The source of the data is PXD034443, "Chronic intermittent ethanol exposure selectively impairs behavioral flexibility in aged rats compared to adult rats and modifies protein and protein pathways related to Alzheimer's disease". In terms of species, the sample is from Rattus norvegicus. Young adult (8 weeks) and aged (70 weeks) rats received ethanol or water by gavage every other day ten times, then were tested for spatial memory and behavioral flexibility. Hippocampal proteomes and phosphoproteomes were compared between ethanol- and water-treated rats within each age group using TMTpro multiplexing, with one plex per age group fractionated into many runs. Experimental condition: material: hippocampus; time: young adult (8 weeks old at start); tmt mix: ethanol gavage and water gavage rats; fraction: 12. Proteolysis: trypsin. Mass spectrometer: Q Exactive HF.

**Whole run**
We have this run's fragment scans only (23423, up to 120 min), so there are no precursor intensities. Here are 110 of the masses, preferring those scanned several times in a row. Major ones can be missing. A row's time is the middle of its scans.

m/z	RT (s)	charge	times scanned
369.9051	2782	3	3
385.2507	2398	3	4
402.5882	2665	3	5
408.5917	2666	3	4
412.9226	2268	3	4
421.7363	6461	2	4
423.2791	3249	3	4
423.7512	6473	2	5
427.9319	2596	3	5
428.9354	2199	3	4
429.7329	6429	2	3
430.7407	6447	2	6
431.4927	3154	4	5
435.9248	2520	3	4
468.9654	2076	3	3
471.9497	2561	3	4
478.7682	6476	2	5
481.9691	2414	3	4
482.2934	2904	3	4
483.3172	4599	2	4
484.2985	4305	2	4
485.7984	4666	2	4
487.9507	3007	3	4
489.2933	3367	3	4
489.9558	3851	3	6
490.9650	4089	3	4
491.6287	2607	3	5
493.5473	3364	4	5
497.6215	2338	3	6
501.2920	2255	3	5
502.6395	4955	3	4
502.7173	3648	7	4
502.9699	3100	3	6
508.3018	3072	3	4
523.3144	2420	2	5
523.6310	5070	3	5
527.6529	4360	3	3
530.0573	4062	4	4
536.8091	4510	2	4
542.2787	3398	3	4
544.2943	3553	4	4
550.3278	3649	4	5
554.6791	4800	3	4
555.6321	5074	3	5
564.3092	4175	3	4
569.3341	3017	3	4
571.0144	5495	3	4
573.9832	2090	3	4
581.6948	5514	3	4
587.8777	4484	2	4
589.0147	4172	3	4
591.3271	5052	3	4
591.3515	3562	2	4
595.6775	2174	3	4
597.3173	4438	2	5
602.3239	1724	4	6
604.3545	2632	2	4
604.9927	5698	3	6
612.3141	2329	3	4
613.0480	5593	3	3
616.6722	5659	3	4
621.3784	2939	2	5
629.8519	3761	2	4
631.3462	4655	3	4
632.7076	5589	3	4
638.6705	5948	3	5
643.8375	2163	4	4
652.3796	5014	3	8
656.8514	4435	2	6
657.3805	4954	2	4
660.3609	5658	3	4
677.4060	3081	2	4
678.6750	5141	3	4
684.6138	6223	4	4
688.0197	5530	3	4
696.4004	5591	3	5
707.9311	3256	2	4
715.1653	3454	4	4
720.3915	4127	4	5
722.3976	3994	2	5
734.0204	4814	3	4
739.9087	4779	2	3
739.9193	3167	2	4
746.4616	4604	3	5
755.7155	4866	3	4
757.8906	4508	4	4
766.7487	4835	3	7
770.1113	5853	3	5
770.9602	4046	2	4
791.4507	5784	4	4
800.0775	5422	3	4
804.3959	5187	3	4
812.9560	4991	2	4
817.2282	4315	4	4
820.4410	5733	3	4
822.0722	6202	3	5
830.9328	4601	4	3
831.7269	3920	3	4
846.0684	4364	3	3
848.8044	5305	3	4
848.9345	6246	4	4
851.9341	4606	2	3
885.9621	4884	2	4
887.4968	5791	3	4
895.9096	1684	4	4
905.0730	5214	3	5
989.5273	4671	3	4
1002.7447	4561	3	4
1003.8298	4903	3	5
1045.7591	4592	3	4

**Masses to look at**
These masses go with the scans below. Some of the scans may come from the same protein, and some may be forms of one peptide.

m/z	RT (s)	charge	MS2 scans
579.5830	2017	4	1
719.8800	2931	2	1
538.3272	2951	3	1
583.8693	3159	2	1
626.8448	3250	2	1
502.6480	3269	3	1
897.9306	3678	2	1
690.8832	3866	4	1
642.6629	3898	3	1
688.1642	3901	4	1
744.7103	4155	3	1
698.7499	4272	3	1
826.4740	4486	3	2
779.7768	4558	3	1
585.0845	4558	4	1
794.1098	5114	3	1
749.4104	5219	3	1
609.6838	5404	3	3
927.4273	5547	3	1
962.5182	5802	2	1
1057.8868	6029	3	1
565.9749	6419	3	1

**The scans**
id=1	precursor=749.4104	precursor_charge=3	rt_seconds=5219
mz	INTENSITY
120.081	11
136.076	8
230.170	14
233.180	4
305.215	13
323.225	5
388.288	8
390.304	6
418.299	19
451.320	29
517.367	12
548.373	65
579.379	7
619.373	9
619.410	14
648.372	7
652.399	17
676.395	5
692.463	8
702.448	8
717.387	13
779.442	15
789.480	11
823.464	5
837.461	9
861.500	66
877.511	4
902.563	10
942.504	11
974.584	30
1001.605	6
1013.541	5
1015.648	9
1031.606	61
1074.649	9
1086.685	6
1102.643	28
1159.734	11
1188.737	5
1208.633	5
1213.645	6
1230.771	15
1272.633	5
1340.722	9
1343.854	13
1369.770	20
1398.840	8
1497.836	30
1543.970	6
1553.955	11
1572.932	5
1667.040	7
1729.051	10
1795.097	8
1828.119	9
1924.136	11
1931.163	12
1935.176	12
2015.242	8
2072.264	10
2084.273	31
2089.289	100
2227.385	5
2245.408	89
Best hit: (tmtpro)-AGSVELLGAMAYC(cam)APK(tmtpro) (99%)
Peak annotations: 451.320 y1; 548.373 y2; 619.410 y3; 779.442 y4; 942.504 y5; 1013.541 y6; 1272.633 y9; 619.373 b4; 861.500 b6; 974.584 b7; 1031.606 b8; 1102.643 b9; 1074.649 a9; 136.076 imm. Y; 305.215 whole tag

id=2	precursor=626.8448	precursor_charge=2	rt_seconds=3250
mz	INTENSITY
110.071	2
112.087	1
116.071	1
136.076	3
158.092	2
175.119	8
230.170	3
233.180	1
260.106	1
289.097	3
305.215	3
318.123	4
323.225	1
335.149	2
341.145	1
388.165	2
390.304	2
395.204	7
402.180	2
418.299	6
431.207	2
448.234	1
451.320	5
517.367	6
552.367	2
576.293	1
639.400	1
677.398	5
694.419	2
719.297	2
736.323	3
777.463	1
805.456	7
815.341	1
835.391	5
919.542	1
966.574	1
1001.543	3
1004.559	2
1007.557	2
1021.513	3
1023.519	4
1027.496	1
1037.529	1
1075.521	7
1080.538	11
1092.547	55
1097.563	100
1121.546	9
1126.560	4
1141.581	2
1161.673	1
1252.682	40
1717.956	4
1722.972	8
Best hit: (tmtpro)-LVC(cam)QLC(cam)R (99%)
Peak annotations: 175.119 y1; 335.149 y2; 448.234 y3; 576.293 y4; 736.323 y5; 835.391 y6; 418.299 b1; 517.367 b2; 677.398 b3; 805.456 b4; 158.092 y1-NH3; 318.123 y2-NH3; 431.207 y3-NH3; 719.297 y5-NH3; 390.304 a1; 777.463 a4; 1252.682 prec; 112.087 imm. R-NH3; 305.215 whole tag

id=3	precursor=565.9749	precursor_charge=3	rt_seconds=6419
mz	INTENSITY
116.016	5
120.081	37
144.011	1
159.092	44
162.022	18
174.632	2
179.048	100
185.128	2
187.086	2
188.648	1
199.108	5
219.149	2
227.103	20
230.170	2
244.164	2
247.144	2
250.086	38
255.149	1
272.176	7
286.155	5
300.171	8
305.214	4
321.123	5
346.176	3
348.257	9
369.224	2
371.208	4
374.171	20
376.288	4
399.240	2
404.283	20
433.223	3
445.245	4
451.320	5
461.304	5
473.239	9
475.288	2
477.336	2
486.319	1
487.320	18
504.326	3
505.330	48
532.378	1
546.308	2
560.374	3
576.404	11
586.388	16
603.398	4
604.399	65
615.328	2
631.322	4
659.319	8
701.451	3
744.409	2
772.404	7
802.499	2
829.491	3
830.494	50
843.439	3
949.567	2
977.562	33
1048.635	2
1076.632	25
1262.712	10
Best hit: (tmtpro)-VTVPEFVWLAAC(cam) (99%)
Peak annotations: 179.048 y1; 250.086 y2; 321.123 y3; 404.283 b1; 505.330 b2; 604.399 b3; 701.451 b4; 830.494 b5; 977.562 b6; 1076.632 b7; 1262.712 b8; 487.320 b2-H2O; 586.388 b3-H2O; 376.288 a1; 477.336 a2; 576.404 a3; 802.499 a5; 949.567 a6; 1048.635 a7; 185.128 internal-LA; 199.108 internal-PE-CO; 219.149 internal-FV-CO; 227.103 internal-PE; 247.144 internal-FV; 272.176 internal-WL-CO; 286.155 internal-VW; 300.171 internal-WL; 371.208 internal-WLA; 374.171 internal-PEF; 399.240 internal-VWL; 433.223 internal-FVW; 473.239 internal-VPEF; 546.308 internal-FVWL; 659.319 internal-PEFVW; 772.404 internal-PEFVWL; 120.081 imm. F; 159.092 imm. W; 305.214 whole tag

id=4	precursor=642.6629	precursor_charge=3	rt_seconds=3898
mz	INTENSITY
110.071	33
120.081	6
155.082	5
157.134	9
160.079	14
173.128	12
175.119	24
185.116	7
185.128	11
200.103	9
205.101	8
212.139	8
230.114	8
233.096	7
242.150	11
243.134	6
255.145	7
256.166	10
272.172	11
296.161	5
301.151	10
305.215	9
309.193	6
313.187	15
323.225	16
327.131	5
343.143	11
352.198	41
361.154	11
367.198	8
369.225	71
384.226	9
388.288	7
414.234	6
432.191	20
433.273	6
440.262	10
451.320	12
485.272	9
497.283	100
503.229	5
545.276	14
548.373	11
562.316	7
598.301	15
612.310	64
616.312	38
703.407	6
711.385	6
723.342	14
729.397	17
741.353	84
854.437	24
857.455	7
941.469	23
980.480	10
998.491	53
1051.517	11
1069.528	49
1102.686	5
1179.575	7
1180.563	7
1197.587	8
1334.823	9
Best hit: MTQALALQAGSLEDGAPPR (99%)
Peak annotations: 175.119 y1; 272.172 y2; 369.225 y3; 185.116 y3 2+; 440.262 y4; 497.283 y5; 612.310 y6; 741.353 y7; 854.437 y8; 941.469 y9; 998.491 y10; 1069.528 y11; 1197.587 y12; 233.096 b2; 361.154 b3; 432.191 b4; 545.276 b5; 616.312 b6; 729.397 b7; 857.455 b8; 255.145 y2-NH3; 352.198 y3-NH3; 723.342 y7-H2O; 980.480 y10-H2O; 1051.517 y11-H2O; 1179.575 y12-H2O; 1180.563 y12-NH3; 343.143 b3-H2O; 598.301 b6-H2O; 711.385 b7-H2O; 205.101 a2; 157.134 internal-AL-CO; 185.128 internal-AL; 200.103 internal-QA; 230.114 internal-TQ; 242.150 internal-LQ; 243.134 internal-LE; 256.166 internal-ALA; 301.151 internal-TQA; 313.187 internal-QAL; 384.226 internal-QALA; 414.234 internal-TQAL

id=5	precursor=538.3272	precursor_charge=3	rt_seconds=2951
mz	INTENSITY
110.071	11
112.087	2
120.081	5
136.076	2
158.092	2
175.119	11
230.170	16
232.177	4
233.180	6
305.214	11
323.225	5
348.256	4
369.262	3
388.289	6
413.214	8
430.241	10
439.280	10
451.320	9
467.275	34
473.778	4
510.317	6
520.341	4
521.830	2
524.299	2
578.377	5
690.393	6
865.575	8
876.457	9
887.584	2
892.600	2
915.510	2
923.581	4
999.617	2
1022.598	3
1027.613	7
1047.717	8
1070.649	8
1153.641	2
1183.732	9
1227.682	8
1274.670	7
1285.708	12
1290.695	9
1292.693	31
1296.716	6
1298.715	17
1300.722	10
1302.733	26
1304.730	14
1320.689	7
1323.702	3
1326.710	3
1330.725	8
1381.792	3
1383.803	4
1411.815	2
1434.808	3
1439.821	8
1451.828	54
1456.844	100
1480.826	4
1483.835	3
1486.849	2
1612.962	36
Best hit: (tmtpro)-K(tmtpro)GEFLPGTR (90%)
Peak annotations: 175.119 y1; 430.241 y4; 690.393 y6; 876.457 y8; 369.262 b1 2+; 923.581 b3; 1070.649 b4; 1183.732 b5; 158.092 y1-NH3; 413.214 y4-NH3; 1612.962 prec; 112.087 imm. R-NH3; 120.081 imm. F; 305.214 whole tag

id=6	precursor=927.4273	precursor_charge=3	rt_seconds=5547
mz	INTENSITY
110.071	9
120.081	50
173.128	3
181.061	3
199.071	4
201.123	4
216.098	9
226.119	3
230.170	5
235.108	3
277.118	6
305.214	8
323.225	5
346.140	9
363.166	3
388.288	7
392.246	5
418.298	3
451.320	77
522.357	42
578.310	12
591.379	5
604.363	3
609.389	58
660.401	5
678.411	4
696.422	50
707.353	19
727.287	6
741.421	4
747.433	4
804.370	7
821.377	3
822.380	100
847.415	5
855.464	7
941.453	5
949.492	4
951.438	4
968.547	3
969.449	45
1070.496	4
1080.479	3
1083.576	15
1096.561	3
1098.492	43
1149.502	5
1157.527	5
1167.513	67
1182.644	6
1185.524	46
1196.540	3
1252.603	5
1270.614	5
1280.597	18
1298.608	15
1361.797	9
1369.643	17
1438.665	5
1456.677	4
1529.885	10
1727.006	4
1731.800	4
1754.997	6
Best hit: (tmtpro)-SGEEDFESLASQFSDC(triox)SSAK(tmtpro) (90%)
Peak annotations: 451.320 y1; 522.357 y2; 609.389 y3; 696.422 y4; 847.415 y5; 1196.540 y8; 392.246 b1; 578.310 b3; 707.353 b4; 822.380 b5; 969.449 b6; 1098.492 b7; 1185.524 b8; 1298.608 b9; 1369.643 b10; 1456.677 b11; 1731.800 b13; 591.379 y3-H2O; 678.411 y4-H2O; 804.370 b5-H2O; 951.438 b6-H2O; 1080.479 b7-H2O; 1167.513 b8-H2O; 1280.597 b9-H2O; 1438.665 b11-H2O; 941.453 a6; 1070.496 a7; 1157.527 a8; 1270.614 a9; 173.128 internal-SL-CO; 201.123 internal-SL; 216.098 internal-SQ; 235.108 internal-FS; 277.118 internal-FE; 363.166 internal-SQF; 120.081 imm. F; 305.214 whole tag

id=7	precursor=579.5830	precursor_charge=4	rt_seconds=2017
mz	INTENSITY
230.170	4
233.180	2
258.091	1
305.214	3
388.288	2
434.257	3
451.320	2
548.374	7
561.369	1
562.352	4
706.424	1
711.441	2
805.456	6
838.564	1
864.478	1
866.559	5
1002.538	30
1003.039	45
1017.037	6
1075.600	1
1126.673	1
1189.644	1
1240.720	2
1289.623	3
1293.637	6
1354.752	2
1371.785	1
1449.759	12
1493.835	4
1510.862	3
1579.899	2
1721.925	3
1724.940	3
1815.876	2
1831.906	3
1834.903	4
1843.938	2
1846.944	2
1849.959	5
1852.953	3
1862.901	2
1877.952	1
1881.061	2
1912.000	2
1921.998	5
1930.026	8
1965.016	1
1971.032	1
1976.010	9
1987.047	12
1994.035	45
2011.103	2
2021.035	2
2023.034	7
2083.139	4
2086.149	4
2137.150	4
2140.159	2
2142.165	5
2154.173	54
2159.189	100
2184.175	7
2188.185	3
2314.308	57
Best hit: (tmtpro)-EK(tmtpro)PYNGGRPC(cam)PK(tmtpro) (90%)
Peak annotations: 451.320 y1; 548.374 y2; 805.456 y4; 1075.600 y7; 1189.644 y8; 1449.759 y10; 434.257 b1; 866.559 b2; 1126.673 b4; 1240.720 b5; 1354.752 b7; 1510.862 b8; 1493.835 b8-NH3; 838.564 a2; 305.214 whole tag

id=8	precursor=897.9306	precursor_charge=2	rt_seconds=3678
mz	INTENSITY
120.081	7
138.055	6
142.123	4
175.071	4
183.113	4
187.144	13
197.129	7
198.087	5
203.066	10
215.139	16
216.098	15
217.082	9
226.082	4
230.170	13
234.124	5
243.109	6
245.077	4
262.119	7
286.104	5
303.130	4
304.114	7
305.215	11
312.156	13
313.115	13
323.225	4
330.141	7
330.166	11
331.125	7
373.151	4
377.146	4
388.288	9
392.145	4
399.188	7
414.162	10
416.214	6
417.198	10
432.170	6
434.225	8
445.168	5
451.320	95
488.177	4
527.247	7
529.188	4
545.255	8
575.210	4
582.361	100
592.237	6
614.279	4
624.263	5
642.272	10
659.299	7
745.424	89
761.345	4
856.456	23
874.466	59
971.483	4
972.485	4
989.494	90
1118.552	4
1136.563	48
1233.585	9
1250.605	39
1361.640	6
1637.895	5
Best hit: LTDSQNFDEYMK(tmtpro) (99%)
Peak annotations: 451.320 y1; 582.361 y2; 745.424 y3; 874.466 y4; 989.494 y5; 1136.563 y6; 1250.605 y7; 215.139 b2; 330.166 b3; 417.198 b4; 545.255 b5; 659.299 b6; 856.456 y4-H2O; 971.483 y5-H2O; 1118.552 y6-H2O; 1233.585 y7-NH3; 1361.640 y8-NH3; 197.129 b2-H2O; 312.156 b3-H2O; 399.188 b4-H2O; 527.247 b5-H2O; 642.272 b6-NH3; 187.144 a2; 175.071 internal-DS-CO; 198.087 internal-SQ-H2O; 203.066 internal-DS; 216.098 internal-SQ; 217.082 internal-TD; 234.124 internal-NF-CO; 243.109 internal-QN; 245.077 internal-DE; 262.119 internal-NF; 286.104 internal-TDS-H2O; 304.114 internal-TDS; 313.115 internal-DSQ-H2O; 330.141 internal-SQN; 331.125 internal-DSQ; 377.146 internal-NFD; 392.145 internal-FDE; 432.170 internal-TDSQ; 445.168 internal-DSQN; 120.081 imm. F; 305.215 whole tag; 972.485 y5-H2O iso1

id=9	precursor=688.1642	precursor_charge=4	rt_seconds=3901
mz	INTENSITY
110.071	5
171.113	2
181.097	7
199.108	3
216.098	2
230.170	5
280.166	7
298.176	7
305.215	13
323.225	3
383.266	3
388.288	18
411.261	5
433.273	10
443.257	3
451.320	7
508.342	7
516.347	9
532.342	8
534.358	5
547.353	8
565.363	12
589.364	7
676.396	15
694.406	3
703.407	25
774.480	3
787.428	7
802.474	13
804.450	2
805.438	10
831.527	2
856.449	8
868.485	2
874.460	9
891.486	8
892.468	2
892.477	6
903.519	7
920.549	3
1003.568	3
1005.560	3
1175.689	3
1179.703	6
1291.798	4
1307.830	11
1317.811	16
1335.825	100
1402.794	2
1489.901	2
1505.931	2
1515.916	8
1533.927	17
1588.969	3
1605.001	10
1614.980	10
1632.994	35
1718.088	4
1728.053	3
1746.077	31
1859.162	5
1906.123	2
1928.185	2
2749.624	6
Best hit: (tmtpro)-QVGNVTK(tmtpro)PTVIIS(-h2o)QEGGK(tmtpro) (80%); else (tmtpro)-QVGNVTK(tmtpro)PTVIISQE(-h2o)GGK(tmtpro) (10%)
Peak annotations, taking the likeliest candidate: 451.320 y1; 508.342 y2; 565.363 y3; 694.406 y4; 891.486 y6; 433.273 b1; 532.342 b2; 589.364 b3; 703.407 b4; 802.474 b5; 903.519 b6; 1335.825 b7; 1533.927 b9; 1632.994 b10; 1746.077 b11; 1859.162 b12; 1928.185 b13; 547.353 y3-H2O; 676.396 y4-H2O; 804.450 y5-H2O; 805.438 y5-NH3; 874.460 y6-NH3; 1317.811 b7-H2O; 1515.916 b9-H2O; 1614.980 b10-H2O; 1728.053 b11-H2O; 774.480 a5; 1307.830 a7; 1505.931 a9; 1605.001 a10; 1718.088 a11; 2749.624 prec; 171.113 internal-PT-CO; 181.097 internal-PT-H2O; 199.108 internal-PT; 280.166 internal-PTV-H2O; 298.176 internal-PTV; 411.261 internal-PTVI; 516.347 internal-TK(tmtpro)-H2O; 534.358 internal-TK(tmtpro); 305.215 whole tag

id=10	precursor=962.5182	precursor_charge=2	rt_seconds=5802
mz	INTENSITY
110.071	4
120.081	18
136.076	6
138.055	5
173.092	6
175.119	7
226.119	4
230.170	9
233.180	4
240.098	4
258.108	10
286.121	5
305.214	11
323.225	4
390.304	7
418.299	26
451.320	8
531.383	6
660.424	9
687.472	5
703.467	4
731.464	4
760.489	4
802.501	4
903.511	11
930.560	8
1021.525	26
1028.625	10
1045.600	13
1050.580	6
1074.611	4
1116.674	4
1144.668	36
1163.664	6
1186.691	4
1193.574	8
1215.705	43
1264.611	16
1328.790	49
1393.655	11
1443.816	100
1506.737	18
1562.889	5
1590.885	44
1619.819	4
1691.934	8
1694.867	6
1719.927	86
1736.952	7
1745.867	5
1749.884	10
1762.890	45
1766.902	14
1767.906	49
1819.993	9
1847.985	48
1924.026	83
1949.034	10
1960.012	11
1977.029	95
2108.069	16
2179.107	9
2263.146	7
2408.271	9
Best hit: (tmtpro)-LLEAGDFIC(cam)QALNR (99%)
Peak annotations: 175.119 y1; 1021.525 y8; 1193.574 y10; 1264.611 y11; 1393.655 y12; 1506.737 y13; 418.299 b1; 531.383 b2; 660.424 b3; 731.464 b4; 903.511 b6; 1050.580 b7; 1163.664 b8; 390.304 a1; 703.467 a4; 1924.026 prec; 120.081 imm. F; 305.214 whole tag

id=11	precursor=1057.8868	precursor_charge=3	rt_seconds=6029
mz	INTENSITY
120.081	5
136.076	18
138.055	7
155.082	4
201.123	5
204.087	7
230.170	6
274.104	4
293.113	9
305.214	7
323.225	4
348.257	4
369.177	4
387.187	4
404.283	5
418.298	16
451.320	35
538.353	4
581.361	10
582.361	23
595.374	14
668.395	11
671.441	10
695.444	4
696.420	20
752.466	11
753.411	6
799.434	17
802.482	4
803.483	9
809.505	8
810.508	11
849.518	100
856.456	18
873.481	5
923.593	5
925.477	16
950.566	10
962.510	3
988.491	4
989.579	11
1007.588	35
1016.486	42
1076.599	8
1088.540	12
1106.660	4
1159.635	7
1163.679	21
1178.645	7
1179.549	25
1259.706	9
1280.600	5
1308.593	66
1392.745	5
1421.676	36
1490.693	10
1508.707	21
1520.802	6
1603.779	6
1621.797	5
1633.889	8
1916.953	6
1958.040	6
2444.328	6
Best hit: (tmtpro)-LYSMGC(cam)YEISLGDTIGVGTPGLMK(tmtpro) isolated at M+1 (99%)
Peak annotations: 451.320 y1; 582.361 y2; 695.444 y3; 752.466 y4; 849.518 y5; 950.566 y6; 1007.588 y7; 1106.660 y8; 1163.679 y9; 418.298 b1; 581.361 b2; 668.395 b3; 799.434 b4; 856.456 b5; 1016.486 b6; 1179.549 b7; 1308.593 b8; 1421.676 b9; 1508.707 b10; 1621.797 b11; 989.579 y7-H2O; 1490.693 b10-H2O; 1603.779 b11-H2O; 988.491 a6; 1280.600 a8; 155.082 internal-PG; 201.123 internal-IS; 274.104 internal-GDT; 293.113 internal-YE; 387.187 internal-LGDT; 136.076 imm. Y; 305.214 whole tag

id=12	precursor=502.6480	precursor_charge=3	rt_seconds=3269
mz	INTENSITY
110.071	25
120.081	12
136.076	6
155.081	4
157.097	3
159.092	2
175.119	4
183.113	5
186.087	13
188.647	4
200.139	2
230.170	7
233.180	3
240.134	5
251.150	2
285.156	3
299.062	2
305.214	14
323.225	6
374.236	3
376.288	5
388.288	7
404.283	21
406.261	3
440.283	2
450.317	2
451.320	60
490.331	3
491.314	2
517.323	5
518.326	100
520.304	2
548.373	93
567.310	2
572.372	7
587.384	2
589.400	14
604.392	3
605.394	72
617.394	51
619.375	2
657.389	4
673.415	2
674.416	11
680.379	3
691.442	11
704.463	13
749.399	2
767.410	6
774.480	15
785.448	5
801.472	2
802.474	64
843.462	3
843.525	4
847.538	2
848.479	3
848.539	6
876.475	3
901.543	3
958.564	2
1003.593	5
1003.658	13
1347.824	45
Best hit: (tmtpro)-VNVGQVGPK(tmtpro) (99%)
Peak annotations: 451.320 y1; 548.373 y2; 605.394 y3; 704.463 y4; 404.283 b1; 518.326 b2; 617.394 b3; 674.416 b4; 802.474 b5; 901.543 b6; 958.564 b7; 587.384 y3-H2O; 657.389 b4-NH3; 785.448 b5-NH3; 376.288 a1; 490.331 a2; 589.400 a3; 774.480 a5; 155.081 internal-GP; 157.097 internal-VG; 186.087 internal-GQ; 285.156 internal-VGQ; 305.214 whole tag

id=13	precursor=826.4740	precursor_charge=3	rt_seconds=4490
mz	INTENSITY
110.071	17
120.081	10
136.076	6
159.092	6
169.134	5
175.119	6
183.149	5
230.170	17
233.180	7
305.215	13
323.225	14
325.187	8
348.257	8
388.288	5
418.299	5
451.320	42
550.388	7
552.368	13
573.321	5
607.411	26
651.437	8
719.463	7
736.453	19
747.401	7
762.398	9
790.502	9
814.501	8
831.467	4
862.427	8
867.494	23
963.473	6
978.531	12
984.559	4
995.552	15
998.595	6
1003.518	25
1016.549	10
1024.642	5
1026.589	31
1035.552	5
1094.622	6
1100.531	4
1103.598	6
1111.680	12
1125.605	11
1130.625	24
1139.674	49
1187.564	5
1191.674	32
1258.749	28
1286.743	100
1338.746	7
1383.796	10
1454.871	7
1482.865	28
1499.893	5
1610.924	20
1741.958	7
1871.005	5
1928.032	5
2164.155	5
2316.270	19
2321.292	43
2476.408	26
Best hit: (tmtpro)-C(cam)K(tmtpro)ELFPVQMEGVK(tmtpro) (99%)
Peak annotations: 451.320 y1; 550.388 y2; 607.411 y3; 736.453 y4; 867.494 y5; 995.552 y6; 1094.622 y7; 1191.674 y8; 1338.746 y9; 1026.589 b3; 1139.674 b4; 1286.743 b5; 1383.796 b6; 1482.865 b7; 1610.924 b8; 1741.958 b9; 1871.005 b10; 1928.032 b11; 978.531 y6-NH3; 998.595 a3; 1111.680 a4; 1258.749 a5; 1454.871 a7; 325.187 internal-PVQ; 120.081 imm. F; 305.215 whole tag

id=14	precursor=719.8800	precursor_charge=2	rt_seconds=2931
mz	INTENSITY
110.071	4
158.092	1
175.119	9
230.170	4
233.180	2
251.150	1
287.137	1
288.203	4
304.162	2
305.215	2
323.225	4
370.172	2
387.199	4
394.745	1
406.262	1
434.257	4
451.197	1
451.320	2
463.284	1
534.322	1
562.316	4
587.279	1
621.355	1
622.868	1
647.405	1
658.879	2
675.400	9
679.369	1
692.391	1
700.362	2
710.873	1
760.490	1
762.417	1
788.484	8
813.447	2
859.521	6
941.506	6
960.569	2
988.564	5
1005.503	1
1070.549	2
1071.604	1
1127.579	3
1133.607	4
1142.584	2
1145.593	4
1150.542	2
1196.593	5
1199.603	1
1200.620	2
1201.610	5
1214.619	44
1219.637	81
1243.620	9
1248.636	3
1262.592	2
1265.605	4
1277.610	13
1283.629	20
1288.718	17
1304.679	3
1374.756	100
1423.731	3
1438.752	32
Best hit: (tmtpro)-EQLLAEM(ox)ER (90%)
Peak annotations: 175.119 y1; 304.162 y2; 451.197 y3; 1005.503 y8; 434.257 b1; 562.316 b2; 675.400 b3; 788.484 b4; 859.521 b5; 988.564 b6; 158.092 y1-NH3; 287.137 y2-NH3; 387.199 y3-CH4SO; 587.279 y5-CH4SO; 700.362 y6-CH4SO; 813.447 y7-CH4SO; 941.506 y8-CH4SO; 1071.604 b7-CH4SO; 406.262 a1; 534.322 a2; 647.405 a3; 760.490 a4; 960.569 a6; 710.873 prec-H2O 2+; 1438.752 prec; 305.215 whole tag

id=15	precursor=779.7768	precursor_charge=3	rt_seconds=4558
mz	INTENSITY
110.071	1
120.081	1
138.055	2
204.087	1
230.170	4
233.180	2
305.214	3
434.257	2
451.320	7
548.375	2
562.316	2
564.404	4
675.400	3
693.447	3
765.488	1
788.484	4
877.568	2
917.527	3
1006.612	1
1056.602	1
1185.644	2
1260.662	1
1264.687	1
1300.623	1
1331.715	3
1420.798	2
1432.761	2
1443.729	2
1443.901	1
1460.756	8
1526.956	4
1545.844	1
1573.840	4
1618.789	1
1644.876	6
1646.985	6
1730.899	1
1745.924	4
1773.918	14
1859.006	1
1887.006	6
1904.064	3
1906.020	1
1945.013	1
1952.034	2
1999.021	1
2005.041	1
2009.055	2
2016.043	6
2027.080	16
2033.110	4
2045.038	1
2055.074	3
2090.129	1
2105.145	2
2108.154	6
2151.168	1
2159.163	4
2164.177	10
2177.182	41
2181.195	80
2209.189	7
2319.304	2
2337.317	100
Best hit: (tmtpro)-EQLLEREEEIAELK(tmtpro) (99%)
Peak annotations: 451.320 y1; 564.404 y2; 693.447 y3; 877.568 y5; 1006.612 y6; 1264.687 y8; 1420.798 y9; 1904.064 y13; 434.257 b1; 562.316 b2; 675.400 b3; 788.484 b4; 917.527 b5; 1331.715 b8; 1460.756 b9; 1573.840 b10; 1644.876 b11; 1773.918 b12; 1887.006 b13; 1056.602 b6-NH3; 1185.644 b7-NH3; 1443.729 b9-NH3; 1432.761 a9; 1545.844 a10; 1745.924 a12; 1859.006 a13; 2337.317 prec; 305.214 whole tag

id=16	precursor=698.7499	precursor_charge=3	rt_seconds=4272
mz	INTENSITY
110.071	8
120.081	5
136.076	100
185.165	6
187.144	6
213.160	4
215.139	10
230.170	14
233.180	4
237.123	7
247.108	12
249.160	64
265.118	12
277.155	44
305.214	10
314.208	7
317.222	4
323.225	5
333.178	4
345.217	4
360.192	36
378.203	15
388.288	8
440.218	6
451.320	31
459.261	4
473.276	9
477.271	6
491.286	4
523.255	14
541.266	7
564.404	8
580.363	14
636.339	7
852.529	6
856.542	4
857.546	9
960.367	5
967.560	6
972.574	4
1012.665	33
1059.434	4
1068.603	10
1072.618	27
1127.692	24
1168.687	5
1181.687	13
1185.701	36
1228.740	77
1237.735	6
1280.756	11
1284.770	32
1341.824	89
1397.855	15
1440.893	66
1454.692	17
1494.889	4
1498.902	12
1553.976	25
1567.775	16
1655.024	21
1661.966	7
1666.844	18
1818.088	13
Best hit: YLYTLVITDK(tmtpro)EK(tmtpro) (99%)
Peak annotations: 451.320 y1; 580.363 y2; 1012.665 y3; 1127.692 y4; 1228.740 y5; 1341.824 y6; 1440.893 y7; 1553.976 y8; 1655.024 y9; 1818.088 y10; 277.155 b2; 440.218 b3; 541.266 b4; 523.255 b4-H2O; 636.339 b5-H2O; 249.160 a2; 185.165 internal-LV-CO; 187.144 internal-TL-CO; 213.160 internal-LV; 215.139 internal-TL; 237.123 internal-YT-CO; 247.108 internal-YT-H2O; 265.118 internal-YT; 314.208 internal-TLV; 360.192 internal-LYT-H2O; 378.203 internal-LYT; 477.271 internal-YTLV; 491.286 internal-LYTL; 136.076 imm. Y; 305.214 whole tag

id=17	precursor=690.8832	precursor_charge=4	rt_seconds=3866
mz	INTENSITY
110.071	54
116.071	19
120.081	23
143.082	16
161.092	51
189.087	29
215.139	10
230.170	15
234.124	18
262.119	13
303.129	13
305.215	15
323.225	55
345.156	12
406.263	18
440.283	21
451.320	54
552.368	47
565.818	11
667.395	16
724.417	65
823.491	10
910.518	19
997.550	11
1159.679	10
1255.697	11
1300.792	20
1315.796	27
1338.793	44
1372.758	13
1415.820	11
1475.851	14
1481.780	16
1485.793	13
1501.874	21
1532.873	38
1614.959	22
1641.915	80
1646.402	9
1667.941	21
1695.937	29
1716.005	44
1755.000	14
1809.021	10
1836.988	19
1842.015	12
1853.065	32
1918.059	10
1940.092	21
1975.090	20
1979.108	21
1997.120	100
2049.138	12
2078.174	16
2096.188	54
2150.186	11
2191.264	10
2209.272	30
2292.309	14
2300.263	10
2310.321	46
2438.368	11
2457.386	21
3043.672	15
Best hit: (tmtpro)-TSNFTLVGSHTLSLSSVGDTK(tmtpro) isolated at M+1 (90%)
Peak annotations: 451.320 y1; 552.368 y2; 667.395 y3; 724.417 y4; 823.491 y5; 910.518 y6; 997.550 y7; 406.263 b1; 110.071 imm. H; 120.081 imm. F; 305.215 whole tag

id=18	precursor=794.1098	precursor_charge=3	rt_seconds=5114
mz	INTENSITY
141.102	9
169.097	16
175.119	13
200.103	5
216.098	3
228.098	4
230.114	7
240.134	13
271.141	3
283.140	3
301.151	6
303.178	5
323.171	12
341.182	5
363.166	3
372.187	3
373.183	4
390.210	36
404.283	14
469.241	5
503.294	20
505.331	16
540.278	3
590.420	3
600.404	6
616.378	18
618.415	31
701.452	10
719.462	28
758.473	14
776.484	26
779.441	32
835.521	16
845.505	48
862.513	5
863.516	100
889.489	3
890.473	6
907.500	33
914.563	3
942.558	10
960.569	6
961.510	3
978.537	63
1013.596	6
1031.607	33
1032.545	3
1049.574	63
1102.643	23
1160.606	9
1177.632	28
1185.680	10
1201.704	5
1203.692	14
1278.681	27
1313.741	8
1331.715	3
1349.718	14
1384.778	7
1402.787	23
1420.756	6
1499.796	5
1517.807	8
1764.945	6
Best hit: (tmtpro)-VTITGSPAATQAAQYLISQR (99%)
Peak annotations: 175.119 y1; 303.178 y2; 390.210 y3; 503.294 y4; 616.378 y5; 779.441 y6; 907.500 y7; 978.537 y8; 1049.574 y9; 1177.632 y10; 1278.681 y11; 1349.718 y12; 1420.756 y13; 1517.807 y14; 404.283 b1; 505.331 b2; 618.415 b3; 719.462 b4; 776.484 b5; 863.516 b6; 960.569 b7; 1031.607 b8; 1102.643 b9; 1203.692 b10; 1402.787 b12; 1764.945 b15; 373.183 y3-NH3; 889.489 y7-H2O; 890.473 y7-NH3; 961.510 y8-NH3; 1032.545 y9-NH3; 1160.606 y10-NH3; 1331.715 y12-H2O; 1499.796 y14-H2O; 600.404 b3-H2O; 701.452 b4-H2O; 758.473 b5-H2O; 845.505 b6-H2O; 942.558 b7-H2O; 1013.596 b8-H2O; 1185.680 b10-H2O; 1313.741 b11-H2O; 1384.778 b12-H2O; 590.420 a3; 835.521 a6; 141.102 internal-PA-CO; 169.097 internal-PA; 200.103 internal-QA; 216.098 internal-SQ; 230.114 internal-TQ; 240.134 internal-PAA; 271.141 internal-QAA; 283.140 internal-ATQ-H2O; 301.151 internal-ATQ; 341.182 internal-PAAT; 363.166 internal-AQY; 372.187 internal-AATQ; 469.241 internal-PAATQ; 540.278 internal-PAATQA

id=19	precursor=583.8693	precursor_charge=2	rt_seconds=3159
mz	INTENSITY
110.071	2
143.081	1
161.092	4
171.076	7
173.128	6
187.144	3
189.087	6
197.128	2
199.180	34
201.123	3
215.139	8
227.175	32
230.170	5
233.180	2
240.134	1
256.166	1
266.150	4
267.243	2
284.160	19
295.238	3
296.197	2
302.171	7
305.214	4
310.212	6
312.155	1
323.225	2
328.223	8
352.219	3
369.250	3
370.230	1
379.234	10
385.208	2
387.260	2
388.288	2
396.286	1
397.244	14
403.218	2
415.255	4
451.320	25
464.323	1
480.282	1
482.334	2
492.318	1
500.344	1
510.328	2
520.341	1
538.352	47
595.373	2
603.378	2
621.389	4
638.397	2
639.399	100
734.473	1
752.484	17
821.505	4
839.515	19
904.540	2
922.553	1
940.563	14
Best hit: LLTSITSK(tmtpro) (99%)
Peak annotations: 451.320 y1; 538.352 y2; 639.399 y3; 752.484 y4; 839.515 y5; 940.563 y6; 227.175 b2; 328.223 b3; 415.255 b4; 520.341 y2-H2O; 621.389 y3-H2O; 734.473 y4-H2O; 821.505 y5-H2O; 922.553 y6-H2O; 310.212 b3-H2O; 397.244 b4-H2O; 510.328 b5-H2O; 199.180 a2; 387.260 a4; 161.092 internal-TS-CO; 171.076 internal-TS-H2O; 173.128 internal-SI-CO; 187.144 internal-LT-CO; 189.087 internal-TS; 197.128 internal-LT-H2O; 201.123 internal-SI; 215.139 internal-LT; 284.160 internal-LTS-H2O; 302.171 internal-LTS; 403.218 internal-TSIT; 305.214 whole tag

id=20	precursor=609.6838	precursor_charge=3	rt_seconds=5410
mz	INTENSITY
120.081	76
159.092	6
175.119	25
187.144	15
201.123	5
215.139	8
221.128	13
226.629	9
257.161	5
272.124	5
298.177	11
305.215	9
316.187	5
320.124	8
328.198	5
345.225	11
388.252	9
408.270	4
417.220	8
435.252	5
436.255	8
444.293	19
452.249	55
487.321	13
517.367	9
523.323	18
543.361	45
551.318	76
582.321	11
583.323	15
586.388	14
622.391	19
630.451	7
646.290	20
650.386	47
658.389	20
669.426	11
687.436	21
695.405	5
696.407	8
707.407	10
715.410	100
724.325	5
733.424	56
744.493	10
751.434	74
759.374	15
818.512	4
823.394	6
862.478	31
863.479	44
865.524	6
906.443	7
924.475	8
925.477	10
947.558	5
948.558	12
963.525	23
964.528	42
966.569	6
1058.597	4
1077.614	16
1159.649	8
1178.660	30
Best hit: (tmtpro)-M(ox)VVTLTFGDVVAVR (99%)
Peak annotations: 175.119 y1; 345.225 y3; 444.293 y4; 543.361 y5; 658.389 y6; 715.410 y7; 862.478 y8; 963.525 y9; 452.249 b1; 551.318 b2; 650.386 b3; 751.434 b4; 257.161 y2-NH3; 328.198 y3-NH3; 1058.597 y10-H2O; 1159.649 y11-H2O; 487.321 b2-CH4SO; 586.388 b3-CH4SO; 687.436 b4-CH4SO; 733.424 b4-H2O; 947.558 b6-H2O; 523.323 a2; 622.391 a3; 187.144 internal-TL-CO; 201.123 internal-VT; 215.139 internal-TL; 272.124 internal-GDV; 298.177 internal-TLT-H2O; 316.187 internal-TLT; 320.124 internal-FGD; 120.081 imm. F; 305.215 whole tag

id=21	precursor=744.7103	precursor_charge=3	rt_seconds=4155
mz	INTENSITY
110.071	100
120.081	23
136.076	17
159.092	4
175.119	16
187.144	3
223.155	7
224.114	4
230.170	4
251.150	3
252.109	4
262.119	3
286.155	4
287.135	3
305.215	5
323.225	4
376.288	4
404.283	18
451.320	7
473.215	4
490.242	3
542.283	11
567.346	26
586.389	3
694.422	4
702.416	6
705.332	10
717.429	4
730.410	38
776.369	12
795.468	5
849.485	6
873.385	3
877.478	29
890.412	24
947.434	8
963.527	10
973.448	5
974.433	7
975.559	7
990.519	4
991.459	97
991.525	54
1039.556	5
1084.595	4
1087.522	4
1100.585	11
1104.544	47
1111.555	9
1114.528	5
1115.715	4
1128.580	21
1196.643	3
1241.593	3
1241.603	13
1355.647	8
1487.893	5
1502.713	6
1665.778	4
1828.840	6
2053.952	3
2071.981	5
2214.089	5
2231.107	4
Best hit: (tmtpro)-VYYFNHITNASQWER (99%)
Peak annotations: 175.119 y1; 490.242 y3; 705.332 y5; 776.369 y6; 890.412 y7; 991.459 y8; 1104.544 y9; 1241.603 y10; 1355.647 y11; 1502.713 y12; 1665.778 y13; 1828.840 y14; 404.283 b1; 567.346 b2; 730.410 b3; 877.478 b4; 991.525 b5; 1128.580 b6; 286.155 y2-H2O; 287.135 y2-NH3; 473.215 y3-NH3; 873.385 y7-NH3; 973.448 y8-H2O; 974.433 y8-NH3; 1087.522 y9-NH3; 1111.555 b6-NH3; 376.288 a1; 702.416 a3; 849.485 a4; 963.527 a5; 1100.585 a6; 223.155 internal-HI-CO; 224.114 internal-NH-CO; 251.150 internal-HI; 252.109 internal-NH; 262.119 internal-FN; 110.071 imm. H; 120.081 imm. F; 136.076 imm. Y; 159.092 imm. W; 305.215 whole tag

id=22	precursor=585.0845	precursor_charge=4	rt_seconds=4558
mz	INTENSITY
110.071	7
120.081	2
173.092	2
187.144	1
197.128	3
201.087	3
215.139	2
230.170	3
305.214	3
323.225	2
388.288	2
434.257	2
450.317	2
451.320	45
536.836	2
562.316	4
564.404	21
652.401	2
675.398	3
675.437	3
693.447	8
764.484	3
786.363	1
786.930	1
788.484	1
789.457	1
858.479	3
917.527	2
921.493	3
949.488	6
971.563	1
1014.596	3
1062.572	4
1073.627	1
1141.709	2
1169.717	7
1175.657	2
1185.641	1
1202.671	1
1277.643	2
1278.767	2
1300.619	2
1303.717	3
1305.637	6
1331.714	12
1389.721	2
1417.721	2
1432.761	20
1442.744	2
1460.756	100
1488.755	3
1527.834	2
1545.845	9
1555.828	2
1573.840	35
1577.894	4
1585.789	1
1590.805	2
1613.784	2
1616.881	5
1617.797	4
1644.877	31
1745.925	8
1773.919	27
Same neutral mass as scan 15, at another charge and at about the same time. Shared peaks include that scan's b8, b9, b10, b11, b12, y1, y2 and y3.
Best hit: (tmtpro)-EQLLEREEEIAELK(tmtpro) (99%)
Peak annotations: 451.320 y1; 564.404 y2; 693.447 y3; 764.484 y4; 434.257 b1; 562.316 b2; 675.398 b3; 788.484 b4; 917.527 b5; 1073.627 b6; 1202.671 b7; 1331.714 b8; 1460.756 b9; 1573.840 b10; 1644.877 b11; 1773.919 b12; 675.437 y3-H2O; 1185.641 b7-NH3; 1442.744 b9-H2O; 1555.828 b10-H2O; 1303.717 a8; 1432.761 a9; 1545.845 a10; 1616.881 a11; 1745.925 a12; 173.092 internal-AE-CO; 201.087 internal-AE; 305.214 whole tag

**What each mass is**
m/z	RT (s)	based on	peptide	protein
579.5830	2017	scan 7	(tmtpro)-EK(tmtpro)PYNGGRPC(cam)PK(tmtpro)	Thsd7a
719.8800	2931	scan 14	(tmtpro)-EQLLAEM(ox)ER	Ppfia3
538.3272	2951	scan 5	(tmtpro)-K(tmtpro)GEFLPGTR	Nova2
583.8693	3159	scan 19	LLTSITSK(tmtpro)	Anln
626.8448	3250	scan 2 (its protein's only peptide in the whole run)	(tmtpro)-LVC(cam)QLC(cam)R	Trim46 (rests on one peptide)
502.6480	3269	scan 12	(tmtpro)-VNVGQVGPK(tmtpro)	Thsd7a
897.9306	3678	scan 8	LTDSQNFDEYMK(tmtpro)	Fabp7
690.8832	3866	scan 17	(tmtpro)-TSNFTLVGSHTLSLSSVGDTK(tmtpro) isolated at M+1	Anln
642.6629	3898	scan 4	MTQALALQAGSLEDGAPPR	Ppfia3
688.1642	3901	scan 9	(tmtpro)-QVGNVTK(tmtpro)PTVIIS(-h2o)QEGGK(tmtpro) (site uncertain)	Fabp7
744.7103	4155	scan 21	(tmtpro)-VYYFNHITNASQWER	Pin1
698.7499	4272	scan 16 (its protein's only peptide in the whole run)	YLYTLVITDK(tmtpro)EK(tmtpro)	Rpl38 (rests on one peptide)
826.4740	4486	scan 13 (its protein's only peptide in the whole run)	(tmtpro)-C(cam)K(tmtpro)ELFPVQMEGVK(tmtpro)	Tomm40 (rests on one peptide)
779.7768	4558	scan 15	(tmtpro)-EQLLEREEEIAELK(tmtpro)	Ppfia3
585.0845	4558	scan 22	(tmtpro)-EQLLEREEEIAELK(tmtpro)	Ppfia3
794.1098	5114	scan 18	(tmtpro)-VTITGSPAATQAAQYLISQR	Nova2
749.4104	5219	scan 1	(tmtpro)-AGSVELLGAMAYC(cam)APK(tmtpro)	Gcn1
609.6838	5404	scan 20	(tmtpro)-M(ox)VVTLTFGDVVAVR	Fabp7
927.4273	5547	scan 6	(tmtpro)-SGEEDFESLASQFSDC(triox)SSAK(tmtpro)	Pin1
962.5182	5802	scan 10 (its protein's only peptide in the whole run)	(tmtpro)-LLEAGDFIC(cam)QALNR	Hmgcl (rests on one peptide)
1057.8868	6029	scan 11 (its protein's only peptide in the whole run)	(tmtpro)-LYSMGC(cam)YEISLGDTIGVGTPGLMK(tmtpro) isolated at M+1	Hmgcl (rests on one peptide)
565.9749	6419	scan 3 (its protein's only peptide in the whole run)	(tmtpro)-VTVPEFVWLAAC(cam)	Endod1 (rests on one peptide)

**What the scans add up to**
- Scans 4, 14, 15 and 22: 3 peptides of Liprin-alpha-3 (Ppfia3, Q91Z79). These scans cover residues 94-107, 481-489 and 725-743 of its 1192 residues.
- Scans 5 and 18: 2 peptides of NOVA alternative splicing regulator 2 (Nova2, F1M4H5). These scans cover residues 509-517 and 521-540 of its 656 residues.
- Scans 6 and 21: 2 peptides of Peptidyl-prolyl cis-trans isomerase (Pin1, B0BNL2). These scans cover residues 22-36 and 100-119 of its 165 residues.
- Scans 7 and 12: 2 peptides of Thrombospondin type-1 domain-containing protein 7A (Thsd7a, F1MA97). These scans cover residues 731-739 and 1053-1064 of its 1645 residues.
- Scans 8, 9 and 20: 3 peptides of Fatty acid-binding protein, brain (Fabp7, P55051). These scans cover residues 11-22, 32-49 and 114-127 of its 132 residues.
- Scans 10 and 11: 2 peptides of Hydroxymethylglutaryl-CoA lyase, mitochondrial (Hmgcl, P97519). These scans cover residues 192-215 and 299-312 of its 325 residues.
- Scans 17 and 19: 2 peptides of Anillin, actin binding protein (Anln, A0A8I6AE50). These scans cover residues 902-909 and 928-948 of its 1134 residues.